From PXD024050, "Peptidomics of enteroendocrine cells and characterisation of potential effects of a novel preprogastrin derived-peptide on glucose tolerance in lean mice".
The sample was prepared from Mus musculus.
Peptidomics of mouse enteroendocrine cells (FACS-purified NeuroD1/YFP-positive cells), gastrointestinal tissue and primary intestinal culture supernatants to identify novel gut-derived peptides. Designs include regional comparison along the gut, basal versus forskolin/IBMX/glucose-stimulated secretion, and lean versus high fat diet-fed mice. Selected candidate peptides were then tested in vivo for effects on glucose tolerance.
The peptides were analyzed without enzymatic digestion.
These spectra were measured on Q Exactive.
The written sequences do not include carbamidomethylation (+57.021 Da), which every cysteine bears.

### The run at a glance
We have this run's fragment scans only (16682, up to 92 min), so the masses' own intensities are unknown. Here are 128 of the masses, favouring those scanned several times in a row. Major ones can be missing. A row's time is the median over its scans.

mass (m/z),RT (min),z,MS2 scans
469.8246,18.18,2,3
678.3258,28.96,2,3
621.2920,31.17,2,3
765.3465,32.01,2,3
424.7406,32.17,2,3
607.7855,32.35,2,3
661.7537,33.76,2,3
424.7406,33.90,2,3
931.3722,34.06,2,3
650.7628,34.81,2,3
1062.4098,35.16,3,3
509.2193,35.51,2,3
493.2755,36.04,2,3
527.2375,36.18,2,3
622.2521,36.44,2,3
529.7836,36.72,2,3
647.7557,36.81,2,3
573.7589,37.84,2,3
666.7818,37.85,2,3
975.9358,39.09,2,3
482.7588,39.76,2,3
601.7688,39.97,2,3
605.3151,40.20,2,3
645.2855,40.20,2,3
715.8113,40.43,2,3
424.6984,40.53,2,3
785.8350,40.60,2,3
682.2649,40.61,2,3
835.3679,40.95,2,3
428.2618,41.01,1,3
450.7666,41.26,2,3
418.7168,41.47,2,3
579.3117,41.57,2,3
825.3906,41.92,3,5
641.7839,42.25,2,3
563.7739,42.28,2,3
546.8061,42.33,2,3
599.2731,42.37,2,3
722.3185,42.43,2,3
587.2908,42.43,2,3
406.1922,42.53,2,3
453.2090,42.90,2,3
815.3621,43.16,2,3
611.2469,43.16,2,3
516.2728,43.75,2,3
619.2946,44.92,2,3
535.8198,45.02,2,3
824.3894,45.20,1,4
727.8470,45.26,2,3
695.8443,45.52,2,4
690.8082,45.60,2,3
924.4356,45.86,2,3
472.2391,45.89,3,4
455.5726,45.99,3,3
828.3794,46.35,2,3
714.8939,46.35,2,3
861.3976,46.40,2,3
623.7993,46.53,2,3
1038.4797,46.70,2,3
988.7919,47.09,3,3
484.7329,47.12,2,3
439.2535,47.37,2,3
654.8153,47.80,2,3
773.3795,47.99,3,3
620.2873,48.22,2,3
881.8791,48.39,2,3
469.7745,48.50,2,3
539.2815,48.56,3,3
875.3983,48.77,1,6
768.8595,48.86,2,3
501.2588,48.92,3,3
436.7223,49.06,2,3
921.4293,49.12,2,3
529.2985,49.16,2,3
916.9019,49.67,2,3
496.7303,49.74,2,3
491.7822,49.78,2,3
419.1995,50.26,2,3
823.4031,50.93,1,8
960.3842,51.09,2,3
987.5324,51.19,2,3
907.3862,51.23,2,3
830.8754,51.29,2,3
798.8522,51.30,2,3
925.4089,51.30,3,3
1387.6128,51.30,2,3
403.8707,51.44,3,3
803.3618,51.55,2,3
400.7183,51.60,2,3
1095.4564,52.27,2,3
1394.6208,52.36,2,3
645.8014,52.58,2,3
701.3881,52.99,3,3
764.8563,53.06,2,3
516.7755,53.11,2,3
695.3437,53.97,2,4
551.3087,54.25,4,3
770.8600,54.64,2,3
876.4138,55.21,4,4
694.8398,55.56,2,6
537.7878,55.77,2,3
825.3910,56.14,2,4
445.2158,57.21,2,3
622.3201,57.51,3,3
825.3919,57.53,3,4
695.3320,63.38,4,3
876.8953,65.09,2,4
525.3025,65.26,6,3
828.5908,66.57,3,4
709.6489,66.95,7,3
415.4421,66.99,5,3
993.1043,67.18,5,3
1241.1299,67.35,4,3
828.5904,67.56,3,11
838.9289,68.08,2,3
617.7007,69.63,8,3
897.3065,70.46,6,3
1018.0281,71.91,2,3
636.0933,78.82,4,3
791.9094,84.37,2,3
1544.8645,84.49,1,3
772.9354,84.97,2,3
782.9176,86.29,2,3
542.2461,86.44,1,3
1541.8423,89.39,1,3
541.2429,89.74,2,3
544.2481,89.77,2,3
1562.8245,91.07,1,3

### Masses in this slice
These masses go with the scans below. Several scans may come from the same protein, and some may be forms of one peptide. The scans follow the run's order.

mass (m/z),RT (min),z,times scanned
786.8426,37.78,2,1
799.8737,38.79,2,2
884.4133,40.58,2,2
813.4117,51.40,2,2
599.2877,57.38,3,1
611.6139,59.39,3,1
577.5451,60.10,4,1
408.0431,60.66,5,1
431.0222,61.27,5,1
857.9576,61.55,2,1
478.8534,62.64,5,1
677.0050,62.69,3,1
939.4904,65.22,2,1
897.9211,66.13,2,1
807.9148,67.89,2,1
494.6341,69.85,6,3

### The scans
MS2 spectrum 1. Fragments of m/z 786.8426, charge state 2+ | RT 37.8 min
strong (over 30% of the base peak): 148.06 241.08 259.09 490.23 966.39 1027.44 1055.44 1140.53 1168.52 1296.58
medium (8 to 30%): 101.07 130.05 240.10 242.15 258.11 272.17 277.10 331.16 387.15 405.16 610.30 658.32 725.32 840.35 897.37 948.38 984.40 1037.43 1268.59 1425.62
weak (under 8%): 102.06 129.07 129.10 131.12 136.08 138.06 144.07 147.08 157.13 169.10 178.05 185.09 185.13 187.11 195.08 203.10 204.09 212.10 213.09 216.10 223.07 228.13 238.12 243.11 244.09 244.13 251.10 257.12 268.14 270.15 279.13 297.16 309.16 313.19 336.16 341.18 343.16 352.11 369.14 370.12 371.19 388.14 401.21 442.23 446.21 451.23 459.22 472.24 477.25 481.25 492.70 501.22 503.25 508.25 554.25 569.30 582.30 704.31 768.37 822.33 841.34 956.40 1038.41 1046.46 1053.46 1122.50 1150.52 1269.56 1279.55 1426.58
Best hit: [-17.0265]-QRVNEDDGSALQEE
P(correct): 0.99
Peak identities:
mz,ion
148.06,y1
277.10,y2
405.16,y3
268.14,b2
481.25,b4
610.30,b5
725.32,b6
840.35,b7
897.37,b8
984.40,b9
492.70,b9++
1055.44,b10
1168.52,b11
1296.58,b12
1425.62,b13
130.05,y1-H2O
259.09,y2-H2O
387.15,y3-H2O
388.14,y3-NH3
501.22,y4-NH3
966.39,b9-H2O
1037.43,b10-H2O
1038.41,b10-NH3
1150.52,b11-H2O
1279.55,b12-NH3
704.31,b13-H2O++
582.30,a5
1027.44,a10
1140.53,a11
1268.59,a12
157.13,int AL-CO
185.13,int AL
216.10,int GSA
240.10,int QE-H2O
242.15,int LQ
244.09,int NE
258.11,int QE
313.19,int ALQ
343.16,int VNE
371.19,int LQE
442.23,int ALQE
101.07,immonium Q
102.06,immonium E

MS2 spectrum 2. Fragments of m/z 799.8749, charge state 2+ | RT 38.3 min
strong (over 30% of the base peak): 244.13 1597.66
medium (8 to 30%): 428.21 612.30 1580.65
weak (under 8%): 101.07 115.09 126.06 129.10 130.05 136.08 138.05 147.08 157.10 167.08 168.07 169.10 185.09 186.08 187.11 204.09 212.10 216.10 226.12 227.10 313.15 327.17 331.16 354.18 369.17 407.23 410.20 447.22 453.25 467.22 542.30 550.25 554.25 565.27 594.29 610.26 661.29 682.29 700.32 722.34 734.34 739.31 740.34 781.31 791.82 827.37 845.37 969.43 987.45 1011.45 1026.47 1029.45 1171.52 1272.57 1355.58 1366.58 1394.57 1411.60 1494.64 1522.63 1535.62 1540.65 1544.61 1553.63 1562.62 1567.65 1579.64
Best hit: AAPSPQGSYQPSPSPQ
P(correct): 0.90
Peak identities:
mz,ion
147.08,y1
244.13,y2
331.16,y3
428.21,y4
612.30,y6
327.17,b4
987.45,b10
130.05,y1-NH3
226.12,y2-H2O
227.10,y2-NH3
313.15,y3-H2O
410.20,y4-H2O
594.29,y6-H2O
722.34,y7-H2O
1029.45,y10-H2O
115.09,a2
369.17,int PSPS
467.22,int PSPQG
661.29,int PQGSYQ
101.07,immonium Q
136.08,immonium Y

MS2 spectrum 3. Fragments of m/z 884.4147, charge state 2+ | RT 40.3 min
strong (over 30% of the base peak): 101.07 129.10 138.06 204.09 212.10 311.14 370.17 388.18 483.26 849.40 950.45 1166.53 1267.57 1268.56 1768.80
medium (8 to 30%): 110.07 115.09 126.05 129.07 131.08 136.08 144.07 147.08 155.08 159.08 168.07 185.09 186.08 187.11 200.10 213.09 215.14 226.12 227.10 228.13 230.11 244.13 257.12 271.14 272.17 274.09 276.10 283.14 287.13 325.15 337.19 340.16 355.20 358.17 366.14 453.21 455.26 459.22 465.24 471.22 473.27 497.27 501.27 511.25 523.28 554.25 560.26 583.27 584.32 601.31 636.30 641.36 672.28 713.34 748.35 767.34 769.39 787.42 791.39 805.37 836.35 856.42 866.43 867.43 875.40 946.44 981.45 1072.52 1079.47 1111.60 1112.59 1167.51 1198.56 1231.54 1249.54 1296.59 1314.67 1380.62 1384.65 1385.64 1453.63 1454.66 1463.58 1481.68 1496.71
Best hit: SAQTITSETTSTTTTTH
P(correct): 0.99
Peak identities:
mz,ion
257.12,y2
358.17,y3
459.22,y4
560.26,y5
748.35,y7
849.40,y8
950.45,y9
1079.47,y10
1166.53,y11
1267.57,y12
1380.62,y13
1481.68,y14
805.37,y15++
159.08,b2
287.13,b3
388.18,b4
501.27,b5
340.16,y3-H2O
1249.54,y12-H2O
370.17,b4-H2O
483.26,b5-H2O
584.32,b6-H2O
131.08,a2
473.27,a5
875.40,prec-H2O++
101.07,immonium Q
110.07,immonium H

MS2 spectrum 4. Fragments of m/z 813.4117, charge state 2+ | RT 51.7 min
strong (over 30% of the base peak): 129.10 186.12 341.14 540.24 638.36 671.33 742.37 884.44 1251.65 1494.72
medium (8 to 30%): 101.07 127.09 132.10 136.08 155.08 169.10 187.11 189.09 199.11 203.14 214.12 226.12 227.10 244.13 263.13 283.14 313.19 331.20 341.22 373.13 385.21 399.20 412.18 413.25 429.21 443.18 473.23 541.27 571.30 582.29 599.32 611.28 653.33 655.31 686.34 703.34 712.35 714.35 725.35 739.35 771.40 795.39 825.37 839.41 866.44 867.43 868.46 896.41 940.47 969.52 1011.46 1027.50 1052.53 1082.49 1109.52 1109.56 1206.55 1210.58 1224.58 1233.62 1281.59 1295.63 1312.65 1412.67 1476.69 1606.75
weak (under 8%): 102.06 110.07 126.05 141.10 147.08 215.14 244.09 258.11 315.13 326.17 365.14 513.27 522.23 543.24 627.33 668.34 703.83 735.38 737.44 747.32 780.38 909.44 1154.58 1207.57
Best hit: NVKAGESPTPAGDAQAI
P(correct): 0.99
Peak identities:
mz,ion
132.10,y1
203.14,y2
331.20,y3
742.37,y8
940.47,y10
1027.50,y11
214.12,b2
413.25,b4
686.34,b7
884.44,b9
1052.53,b11
1109.56,b12
1224.58,b13
1295.63,b14
712.35,b15++
1494.72,b16
313.19,y3-H2O
385.21,y4-NH3
725.35,y8-NH3
582.29,b6-NH3
668.34,b7-H2O
866.44,b9-H2O
703.34,b15-H2O++
703.83,b15-NH3++
1476.69,b16-H2O
739.35,b16-NH3++
186.12,a2
226.12,int PAG
244.09,int AGD
258.11,int AGE
315.13,int DAQ
341.14,int PAGD
412.18,int PAGDA
540.24,int PAGDAQ
101.07,immonium Q
102.06,immonium E

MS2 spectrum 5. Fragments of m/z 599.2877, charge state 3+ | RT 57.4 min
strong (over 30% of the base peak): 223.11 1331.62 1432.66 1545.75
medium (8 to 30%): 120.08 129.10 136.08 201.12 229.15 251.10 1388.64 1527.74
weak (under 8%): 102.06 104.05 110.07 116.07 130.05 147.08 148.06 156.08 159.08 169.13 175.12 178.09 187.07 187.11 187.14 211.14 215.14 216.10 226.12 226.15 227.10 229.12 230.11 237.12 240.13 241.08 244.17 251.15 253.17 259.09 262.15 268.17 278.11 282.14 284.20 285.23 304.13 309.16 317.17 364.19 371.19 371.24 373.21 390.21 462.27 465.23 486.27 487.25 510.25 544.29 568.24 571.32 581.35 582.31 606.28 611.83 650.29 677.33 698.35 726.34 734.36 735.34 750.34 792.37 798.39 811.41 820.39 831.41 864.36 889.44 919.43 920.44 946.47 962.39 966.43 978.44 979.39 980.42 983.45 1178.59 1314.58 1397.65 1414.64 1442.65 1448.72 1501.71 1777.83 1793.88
Best hit: SYLTPVRDEESESQR
P(correct): 0.99
Peak identities:
mz,ion
175.12,y1
390.21,y3
606.28,y5
864.36,y7
979.39,y8
1331.62,y11
1432.66,y12
1545.75,y13
251.10,b2
364.19,b3
465.23,b4
1314.58,y11-NH3
1527.74,y13-H2O
1388.64,b12-H2O
223.11,a2
187.14,int LT-CO
215.14,int LT
216.10,int SQ
241.08,int EE-H2O
259.09,int EE
726.34,int PVRDEE
102.06,immonium E
136.08,immonium Y

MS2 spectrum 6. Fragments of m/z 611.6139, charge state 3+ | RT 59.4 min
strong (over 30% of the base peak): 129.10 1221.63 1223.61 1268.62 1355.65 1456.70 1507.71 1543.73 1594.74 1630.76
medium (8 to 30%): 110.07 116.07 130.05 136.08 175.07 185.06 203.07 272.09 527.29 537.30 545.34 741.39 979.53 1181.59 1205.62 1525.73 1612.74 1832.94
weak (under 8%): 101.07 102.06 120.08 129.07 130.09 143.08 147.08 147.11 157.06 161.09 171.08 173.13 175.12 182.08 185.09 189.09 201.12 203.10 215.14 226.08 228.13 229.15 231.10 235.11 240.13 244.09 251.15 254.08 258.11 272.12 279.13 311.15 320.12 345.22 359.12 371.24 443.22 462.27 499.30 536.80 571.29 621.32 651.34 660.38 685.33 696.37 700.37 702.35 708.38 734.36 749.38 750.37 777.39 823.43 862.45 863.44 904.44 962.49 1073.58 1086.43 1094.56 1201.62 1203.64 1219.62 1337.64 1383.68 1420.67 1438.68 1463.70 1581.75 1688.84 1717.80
Best hit: DSSSTSSSDRYDSLLGR
P(correct): 0.99
Peak identities:
mz,ion
175.12,y1
345.22,y3
545.34,y5
823.43,y7
979.53,y8
1094.56,y9
1181.59,y10
1268.62,y11
1355.65,y12
1456.70,y13
1543.73,y14
1630.76,y15
1717.80,y16
203.07,b2
1337.64,y12-H2O
1525.73,y14-H2O
1612.74,y15-H2O
185.06,b2-H2O
272.09,b3-H2O
359.12,b4-H2O
175.07,a2
161.09,int ST-CO
171.08,int ST-H2O
173.13,int SL-CO
189.09,int ST
201.12,int SL
136.08,immonium Y

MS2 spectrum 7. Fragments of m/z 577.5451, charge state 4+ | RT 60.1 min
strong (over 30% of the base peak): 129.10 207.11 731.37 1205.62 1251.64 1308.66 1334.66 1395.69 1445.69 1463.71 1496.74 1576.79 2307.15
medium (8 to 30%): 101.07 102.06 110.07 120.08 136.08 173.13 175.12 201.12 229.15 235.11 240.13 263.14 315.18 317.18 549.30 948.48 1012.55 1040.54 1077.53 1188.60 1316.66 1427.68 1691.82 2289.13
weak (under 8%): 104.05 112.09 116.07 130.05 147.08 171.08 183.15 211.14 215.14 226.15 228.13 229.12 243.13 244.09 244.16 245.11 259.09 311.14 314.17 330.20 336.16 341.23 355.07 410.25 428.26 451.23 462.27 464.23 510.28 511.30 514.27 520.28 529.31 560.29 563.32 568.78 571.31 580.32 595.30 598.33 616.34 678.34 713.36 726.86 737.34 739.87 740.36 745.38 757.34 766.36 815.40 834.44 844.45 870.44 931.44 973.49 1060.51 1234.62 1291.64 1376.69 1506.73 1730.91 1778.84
Best hit: RLASTSDIEEKENRESSSLR
P(correct): 0.99
Peak identities:
mz,ion
175.12,y1
462.27,y4
549.30,y5
678.34,y6
834.44,y7
948.48,y8
1077.53,y9
1205.62,y10
1334.66,y11
1463.71,y12
1576.79,y13
1691.82,y14
1778.84,y15
341.23,b3
428.26,b4
529.31,b5
616.34,b6
731.37,b7
844.45,b8
973.49,b9
1060.51,y9-NH3
1188.60,y10-NH3
1316.66,y11-H2O
1445.69,y12-H2O
410.25,b4-H2O
511.30,b5-H2O
598.33,b6-H2O
713.36,b7-H2O
2307.15,prec
173.13,int SL-CO
201.12,int SL
215.14,int IE-CO
229.12,int DI
243.13,int IE
244.09,int EN
259.09,int EE
102.06,immonium E
112.09,immonium R-NH3
Looks chimeric with: SFTSGPGARISSSSFSR/3 at m/z 577.62, with b2 235.11, b3 336.16, y7 757.34, y12 1251.64, y13 1308.66, y14 1395.69, y15 1496.74

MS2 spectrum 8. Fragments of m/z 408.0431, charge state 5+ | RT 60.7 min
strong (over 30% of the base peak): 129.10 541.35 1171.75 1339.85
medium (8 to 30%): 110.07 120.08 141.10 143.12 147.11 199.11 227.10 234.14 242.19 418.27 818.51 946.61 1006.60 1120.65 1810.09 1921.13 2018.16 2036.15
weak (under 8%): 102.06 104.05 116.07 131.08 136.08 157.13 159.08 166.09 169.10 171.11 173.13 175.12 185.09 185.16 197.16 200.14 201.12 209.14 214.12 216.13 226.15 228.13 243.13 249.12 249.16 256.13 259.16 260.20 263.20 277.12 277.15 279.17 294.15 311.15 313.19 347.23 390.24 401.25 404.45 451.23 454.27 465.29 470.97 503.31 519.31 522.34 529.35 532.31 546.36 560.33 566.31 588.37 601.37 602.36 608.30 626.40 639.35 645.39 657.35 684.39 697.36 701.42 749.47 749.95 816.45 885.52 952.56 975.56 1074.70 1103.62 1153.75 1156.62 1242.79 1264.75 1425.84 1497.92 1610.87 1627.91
Best hit: PEPSKSAPAPKKGSKKAISK
P(correct): 0.99
Peak identities:
mz,ion
147.11,y1
234.14,y2
347.23,y3
418.27,y4
546.36,y5
818.51,y8
946.61,y9
1074.70,y10
1171.75,y11
1242.79,y12
1339.85,y13
470.97,y14+++
1497.92,y15
749.47,y15++
1810.09,y18
227.10,b2
697.36,b7
129.10,y1-H2O
216.13,y2-H2O
201.12,y4-NH3++
401.25,y8-NH3++
465.29,y9-NH3++
529.35,y10-NH3++
1153.75,y11-H2O
1921.13,y19-H2O
608.30,b6-H2O
199.11,a2
256.13,int SAP
313.19,int PSK
522.34,int PAPKK
626.40,int PKKGSK
102.06,immonium E

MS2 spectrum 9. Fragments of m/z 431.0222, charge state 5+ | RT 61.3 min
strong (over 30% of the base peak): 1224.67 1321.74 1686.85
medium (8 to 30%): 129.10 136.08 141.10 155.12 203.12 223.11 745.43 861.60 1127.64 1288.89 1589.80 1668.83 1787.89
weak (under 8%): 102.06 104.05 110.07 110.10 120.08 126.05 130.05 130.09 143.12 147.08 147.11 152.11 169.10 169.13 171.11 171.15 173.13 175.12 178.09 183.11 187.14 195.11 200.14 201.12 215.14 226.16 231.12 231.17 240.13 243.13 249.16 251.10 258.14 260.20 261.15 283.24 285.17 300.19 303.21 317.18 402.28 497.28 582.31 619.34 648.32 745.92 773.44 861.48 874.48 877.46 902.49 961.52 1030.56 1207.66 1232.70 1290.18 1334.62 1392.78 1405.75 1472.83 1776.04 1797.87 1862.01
Against scan 5, this peptide measures about 355.23 Da heavier. Shared peaks include that scan's b2 and y1. Moved by the same mass: scan 5's y3 to 745.43 (y6 here), y5 to 961.52 (y8 here), y8 to 1334.62 (y11 here), y11 to 1686.85 (y14 here), y12 to 1787.89 (y15 here).
Best hit: SYLTPVRDEESESQRKAR
P(correct): 0.99
Peak identities:
mz,ion
175.12,y1
745.43,y6
874.48,y7
961.52,y8
1334.62,y11
1589.80,y13
1686.85,y14
1787.89,y15
251.10,b2
1668.83,y14-H2O
223.11,a2
102.06,immonium E
136.08,immonium Y

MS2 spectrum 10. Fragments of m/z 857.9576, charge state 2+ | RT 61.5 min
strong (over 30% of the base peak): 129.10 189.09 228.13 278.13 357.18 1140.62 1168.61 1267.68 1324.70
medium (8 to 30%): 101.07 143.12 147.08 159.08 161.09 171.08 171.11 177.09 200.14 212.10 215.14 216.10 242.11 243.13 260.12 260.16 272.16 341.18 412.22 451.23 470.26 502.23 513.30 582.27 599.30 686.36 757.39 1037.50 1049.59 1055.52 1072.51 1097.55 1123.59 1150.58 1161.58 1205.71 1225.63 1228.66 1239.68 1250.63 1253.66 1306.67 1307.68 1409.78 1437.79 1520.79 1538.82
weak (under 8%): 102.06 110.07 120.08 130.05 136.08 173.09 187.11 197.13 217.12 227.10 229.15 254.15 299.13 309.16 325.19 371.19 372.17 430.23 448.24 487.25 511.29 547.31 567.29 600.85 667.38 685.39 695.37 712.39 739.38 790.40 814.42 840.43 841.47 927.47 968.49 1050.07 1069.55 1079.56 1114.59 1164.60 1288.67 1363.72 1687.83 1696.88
Best hit: ASSQLNRPNSLVGITSA
P(correct): 0.99
Peak identities:
mz,ion
177.09,y2
278.13,y3
448.24,y5
547.31,y6
1228.66,y12
159.08,b2
487.25,b5
757.39,b7
968.49,b9
1055.52,b10
1168.61,b11
1267.68,b12
1324.70,b13
1437.79,b14
1538.82,b15
260.12,y3-H2O
430.23,y5-H2O
739.38,b7-H2O
1307.68,b13-NH3
1140.62,a11
1239.68,a12
1409.78,a14
254.15,int GIT-H2O
272.16,int GIT
299.13,int PNS
412.22,int PNSL

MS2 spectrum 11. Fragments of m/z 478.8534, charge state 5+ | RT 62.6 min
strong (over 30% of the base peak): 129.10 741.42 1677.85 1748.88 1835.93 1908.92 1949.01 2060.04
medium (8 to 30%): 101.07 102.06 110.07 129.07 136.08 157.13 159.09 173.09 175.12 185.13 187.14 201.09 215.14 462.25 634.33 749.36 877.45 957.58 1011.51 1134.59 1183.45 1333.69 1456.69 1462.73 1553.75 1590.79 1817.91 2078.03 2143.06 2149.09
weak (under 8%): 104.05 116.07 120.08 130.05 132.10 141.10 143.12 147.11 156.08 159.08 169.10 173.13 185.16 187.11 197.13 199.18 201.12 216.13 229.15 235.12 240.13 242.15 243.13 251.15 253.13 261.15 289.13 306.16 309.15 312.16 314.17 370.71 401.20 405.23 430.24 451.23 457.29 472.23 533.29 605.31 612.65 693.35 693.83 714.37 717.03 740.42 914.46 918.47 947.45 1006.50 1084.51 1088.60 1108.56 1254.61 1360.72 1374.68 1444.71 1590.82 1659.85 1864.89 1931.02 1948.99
Best hit: GALAEISASKEAQKEKDTAGVMR
P(correct): 0.99
Peak identities:
mz,ion
175.12,y1
306.16,y2
405.23,y3
462.25,y4
533.29,y5
634.33,y6
749.36,y7
877.45,y8
1006.50,y9
1134.59,y10
1333.69,y12
1462.73,y13
1590.82,y14
1677.85,y15
1748.88,y16
1835.93,y17
918.47,y17++
612.65,y17+++
1949.01,y18
693.35,y19+++
2149.09,y20
717.03,y20+++
129.07,b2
242.15,b3
1108.56,b22++
289.13,y2-NH3
309.15,y6-NH3++
1444.71,y13-H2O
1659.85,y15-H2O
1817.91,y17-H2O
2060.04,y19-H2O
157.13,int AL-CO
159.08,int SA
173.09,int TA
173.13,int IS-CO
185.13,int AL
201.09,int AE
201.12,int IS
215.14,int EI-CO
216.13,int SK
243.13,int EI
314.17,int LAE
401.20,int AEIS
102.06,immonium E
104.05,immonium M

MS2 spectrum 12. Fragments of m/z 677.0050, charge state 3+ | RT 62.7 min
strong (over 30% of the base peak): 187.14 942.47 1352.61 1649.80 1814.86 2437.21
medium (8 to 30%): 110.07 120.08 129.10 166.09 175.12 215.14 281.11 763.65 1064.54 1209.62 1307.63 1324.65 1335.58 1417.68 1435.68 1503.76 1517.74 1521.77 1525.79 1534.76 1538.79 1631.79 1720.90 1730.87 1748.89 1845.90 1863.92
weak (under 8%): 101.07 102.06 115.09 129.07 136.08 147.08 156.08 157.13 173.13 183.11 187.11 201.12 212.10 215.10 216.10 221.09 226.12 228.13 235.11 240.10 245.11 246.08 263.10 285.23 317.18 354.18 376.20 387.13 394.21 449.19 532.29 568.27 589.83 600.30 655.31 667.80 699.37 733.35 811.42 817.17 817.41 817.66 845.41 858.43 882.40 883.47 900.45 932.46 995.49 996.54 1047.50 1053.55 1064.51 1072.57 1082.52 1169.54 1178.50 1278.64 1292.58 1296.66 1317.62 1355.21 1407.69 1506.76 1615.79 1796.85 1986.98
Best hit: TISEEERKVHSPQQVDF
P(correct): 0.99
Peak identities:
mz,ion
166.09,y1
281.11,y2
733.35,y6
1814.86,y15
215.14,b2
1072.57,b9
1209.62,b10
1296.66,b11
1521.77,b13
1748.89,b15
1863.92,b16
932.46,b16++
263.10,y2-H2O
1796.85,y15-H2O
1278.64,b11-H2O
1503.76,b13-H2O
1730.87,b15-H2O
1845.90,b16-H2O
187.14,a2
1720.90,a15
173.13,int IS-CO
183.11,int IS-H2O
187.11,int VD-CO
201.12,int IS
215.10,int VD
226.12,int PQ
228.13,int QV
354.18,int PQQ
568.27,int PQQVD
102.06,immonium E
110.07,immonium H
120.08,immonium F

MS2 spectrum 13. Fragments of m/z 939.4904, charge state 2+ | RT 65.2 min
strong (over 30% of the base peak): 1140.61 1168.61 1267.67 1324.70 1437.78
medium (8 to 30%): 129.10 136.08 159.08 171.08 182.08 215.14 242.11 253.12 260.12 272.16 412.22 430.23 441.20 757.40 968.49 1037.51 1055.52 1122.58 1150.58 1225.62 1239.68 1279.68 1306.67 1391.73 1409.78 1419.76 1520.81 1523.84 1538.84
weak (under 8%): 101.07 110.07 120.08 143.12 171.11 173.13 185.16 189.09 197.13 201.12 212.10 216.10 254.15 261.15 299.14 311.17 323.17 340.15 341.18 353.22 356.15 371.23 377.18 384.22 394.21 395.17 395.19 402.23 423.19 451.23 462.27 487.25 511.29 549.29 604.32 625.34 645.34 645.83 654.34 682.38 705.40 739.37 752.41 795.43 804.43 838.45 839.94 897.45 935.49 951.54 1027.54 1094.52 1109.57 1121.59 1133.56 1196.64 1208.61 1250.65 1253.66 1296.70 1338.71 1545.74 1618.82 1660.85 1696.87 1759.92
Relative to scan 10, this peptide measures about 163.07 Da heavier. Shared peaks include that scan's b7, b9, b10, b11, b12, b13, b14 and b15. Moved by the same mass: scan 10's y2 to 340.15 (y3 here), y3 to 441.20 (y4 here), y12 to 1391.73 (y13 here).
Best hit: ASSQLNRPNSLVGITSAY
P(correct): 0.99
Peak identities:
mz,ion
182.08,y1
253.12,y2
340.15,y3
441.20,y4
1121.59,y11
1391.73,y13
159.08,b2
487.25,b5
757.40,b7
968.49,b9
1055.52,b10
1168.61,b11
1267.67,b12
1324.70,b13
1437.78,b14
1538.84,b15
423.19,y4-H2O
356.15,b4-H2O
1037.51,b10-H2O
1250.65,b12-NH3
625.34,b12-H2O++
1306.67,b13-H2O
654.34,b13-NH3++
1419.76,b14-H2O
1520.81,b15-H2O
804.43,b16-H2O++
839.94,b17-H2O++
1140.61,a11
1239.68,a12
1296.70,a13
1409.78,a14
143.12,int GI-CO
171.08,int TS-H2O
171.11,int GI
173.13,int SL-CO
189.09,int TS
197.13,int IT-H2O
201.12,int SL
212.10,int PN
215.14,int IT
216.10,int SQ
242.11,int TSA-H2O
254.15,int GIT-H2O
260.12,int TSA
272.16,int GIT
299.14,int PNS
371.23,int VGIT
412.22,int PNSL
511.29,int PNSLV
101.07,immonium Q
136.08,immonium Y

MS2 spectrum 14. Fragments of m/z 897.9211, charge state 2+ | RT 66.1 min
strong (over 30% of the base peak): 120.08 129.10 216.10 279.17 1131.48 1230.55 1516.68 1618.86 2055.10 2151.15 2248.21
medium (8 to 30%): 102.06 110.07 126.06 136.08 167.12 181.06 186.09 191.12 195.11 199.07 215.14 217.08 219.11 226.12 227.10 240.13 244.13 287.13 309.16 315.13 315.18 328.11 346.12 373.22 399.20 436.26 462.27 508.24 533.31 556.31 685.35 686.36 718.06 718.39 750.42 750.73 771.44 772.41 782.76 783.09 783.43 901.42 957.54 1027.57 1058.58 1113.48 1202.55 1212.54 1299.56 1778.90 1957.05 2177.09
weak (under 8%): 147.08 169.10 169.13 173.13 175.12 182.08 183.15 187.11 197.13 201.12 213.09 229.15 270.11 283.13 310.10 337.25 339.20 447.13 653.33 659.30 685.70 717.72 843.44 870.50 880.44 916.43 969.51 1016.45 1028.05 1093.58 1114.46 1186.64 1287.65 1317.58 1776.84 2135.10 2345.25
Best hit: NAEKLESEDDVSQAFL
P(correct): 0.99
Peak identities:
mz,ion
279.17,y2
186.09,b2
315.13,b3
556.31,b5
685.35,b6
901.42,b8
1016.45,b9
1131.48,b10
1230.55,b11
1317.58,b12
659.30,b12++
1516.68,b14
1113.48,b10-H2O
1212.54,b11-H2O
1299.56,b12-H2O
287.13,a3
1202.55,a11
328.11,int ESE-H2O
346.12,int ESE
447.13,int SEDD
102.06,immonium E
120.08,immonium F

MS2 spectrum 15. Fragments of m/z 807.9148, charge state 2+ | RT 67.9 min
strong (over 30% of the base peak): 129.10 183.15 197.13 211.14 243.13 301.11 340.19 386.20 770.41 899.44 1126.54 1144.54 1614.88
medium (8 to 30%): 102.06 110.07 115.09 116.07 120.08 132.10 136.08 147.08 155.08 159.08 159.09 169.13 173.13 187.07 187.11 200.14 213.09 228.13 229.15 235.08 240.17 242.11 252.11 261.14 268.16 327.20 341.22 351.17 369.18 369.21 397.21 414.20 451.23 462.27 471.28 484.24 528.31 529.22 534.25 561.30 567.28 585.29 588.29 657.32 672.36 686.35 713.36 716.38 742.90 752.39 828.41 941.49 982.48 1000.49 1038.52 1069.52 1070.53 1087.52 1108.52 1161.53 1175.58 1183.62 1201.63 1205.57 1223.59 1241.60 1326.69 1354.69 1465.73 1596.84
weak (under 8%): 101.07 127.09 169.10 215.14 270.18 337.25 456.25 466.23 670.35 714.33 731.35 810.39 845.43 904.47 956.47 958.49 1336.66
Best hit: ADNIDKIETSGPLEL
P(correct): 0.99
Peak identities:
mz,ion
132.10,y1
261.14,y2
471.28,y4
528.31,y5
716.38,y7
845.43,y8
1201.63,y11
187.07,b2
301.11,b3
414.20,b4
529.22,b5
657.32,b6
770.41,b7
899.44,b8
1000.49,b9
1087.52,b10
1144.54,b11
1241.60,b12
1354.69,b13
243.13,y2-H2O
1183.62,y11-H2O
752.39,b7-H2O
982.48,b9-H2O
1069.52,b10-H2O
1126.54,b11-H2O
1223.59,b12-H2O
1336.66,b13-H2O
1465.73,b14-H2O
159.08,a2
386.20,a4
1326.69,a13
242.11,int SGP
268.16,int GPL
340.19,int PLE
397.21,int GPLE
102.06,immonium E

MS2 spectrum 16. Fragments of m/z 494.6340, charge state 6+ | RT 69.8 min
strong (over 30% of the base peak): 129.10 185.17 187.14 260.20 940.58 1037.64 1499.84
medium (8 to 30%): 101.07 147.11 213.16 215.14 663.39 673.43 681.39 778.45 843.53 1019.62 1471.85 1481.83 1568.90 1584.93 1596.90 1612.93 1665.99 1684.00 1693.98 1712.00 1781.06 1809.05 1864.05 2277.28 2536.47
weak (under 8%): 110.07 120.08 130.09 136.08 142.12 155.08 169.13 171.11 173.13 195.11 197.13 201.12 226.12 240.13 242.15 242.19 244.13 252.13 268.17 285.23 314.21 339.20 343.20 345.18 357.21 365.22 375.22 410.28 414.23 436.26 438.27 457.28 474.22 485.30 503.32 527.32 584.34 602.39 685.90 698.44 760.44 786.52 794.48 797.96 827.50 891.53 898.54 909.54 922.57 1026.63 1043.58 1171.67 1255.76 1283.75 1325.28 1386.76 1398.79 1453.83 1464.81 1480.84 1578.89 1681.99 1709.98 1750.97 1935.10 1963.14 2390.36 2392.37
Best hit: unassigned

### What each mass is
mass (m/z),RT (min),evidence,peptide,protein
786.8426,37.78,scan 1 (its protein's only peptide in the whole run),[-17.0265]-QRVNEDDGSALQEE,RIKEN cDNA 5430401F13 gene (E9Q328) (rests on one peptide)
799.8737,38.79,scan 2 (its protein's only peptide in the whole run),AAPSPQGSYQPSPSPQ,Supt5h (rests on one peptide)
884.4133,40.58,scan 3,SAQTITSETTSTTTTTH,Epb41l3
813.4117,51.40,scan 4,NVKAGESPTPAGDAQAI,Mylk
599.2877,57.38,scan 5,SYLTPVRDEESESQR,Ppp1r12a
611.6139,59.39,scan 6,DSSSTSSSDRYDSLLGR,Ppp1r12a
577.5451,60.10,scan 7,RLASTSDIEEKENRESSSLR,Ppp1r12a
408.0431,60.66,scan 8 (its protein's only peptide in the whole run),PEPSKSAPAPKKGSKKAISK,H2bc3 (rests on one peptide)
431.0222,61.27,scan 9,SYLTPVRDEESESQRKAR,Ppp1r12a
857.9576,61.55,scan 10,ASSQLNRPNSLVGITSA,Ppp1r12a
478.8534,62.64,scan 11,GALAEISASKEAQKEKDTAGVMR,Ppp1r12a
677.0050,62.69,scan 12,TISEEERKVHSPQQVDF,Mylk
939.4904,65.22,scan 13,ASSQLNRPNSLVGITSAY,Ppp1r12a
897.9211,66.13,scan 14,NAEKLESEDDVSQAFL,Mylk
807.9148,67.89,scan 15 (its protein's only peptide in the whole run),ADNIDKIETSGPLEL,Obp1b (rests on one peptide)
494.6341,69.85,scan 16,unknown,-

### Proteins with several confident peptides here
- Scans 4, 12 and 14: 3 peptides of Myosin light chain kinase, smooth muscle (Mylk, Q6PDN3). These scans cover residues 925-941, 991-1007 and 1804-1819 of its 1941 residues.
- Scans 5, 6, 7, 9, 10, 11 and 13: 7 peptides of Protein phosphatase 1 regulatory subunit 12A (Ppp1r12a, Q9DBR7). These scans cover residues 447-469, 504-523, 666-683, 792-809 and 890-906 of its 1029 residues.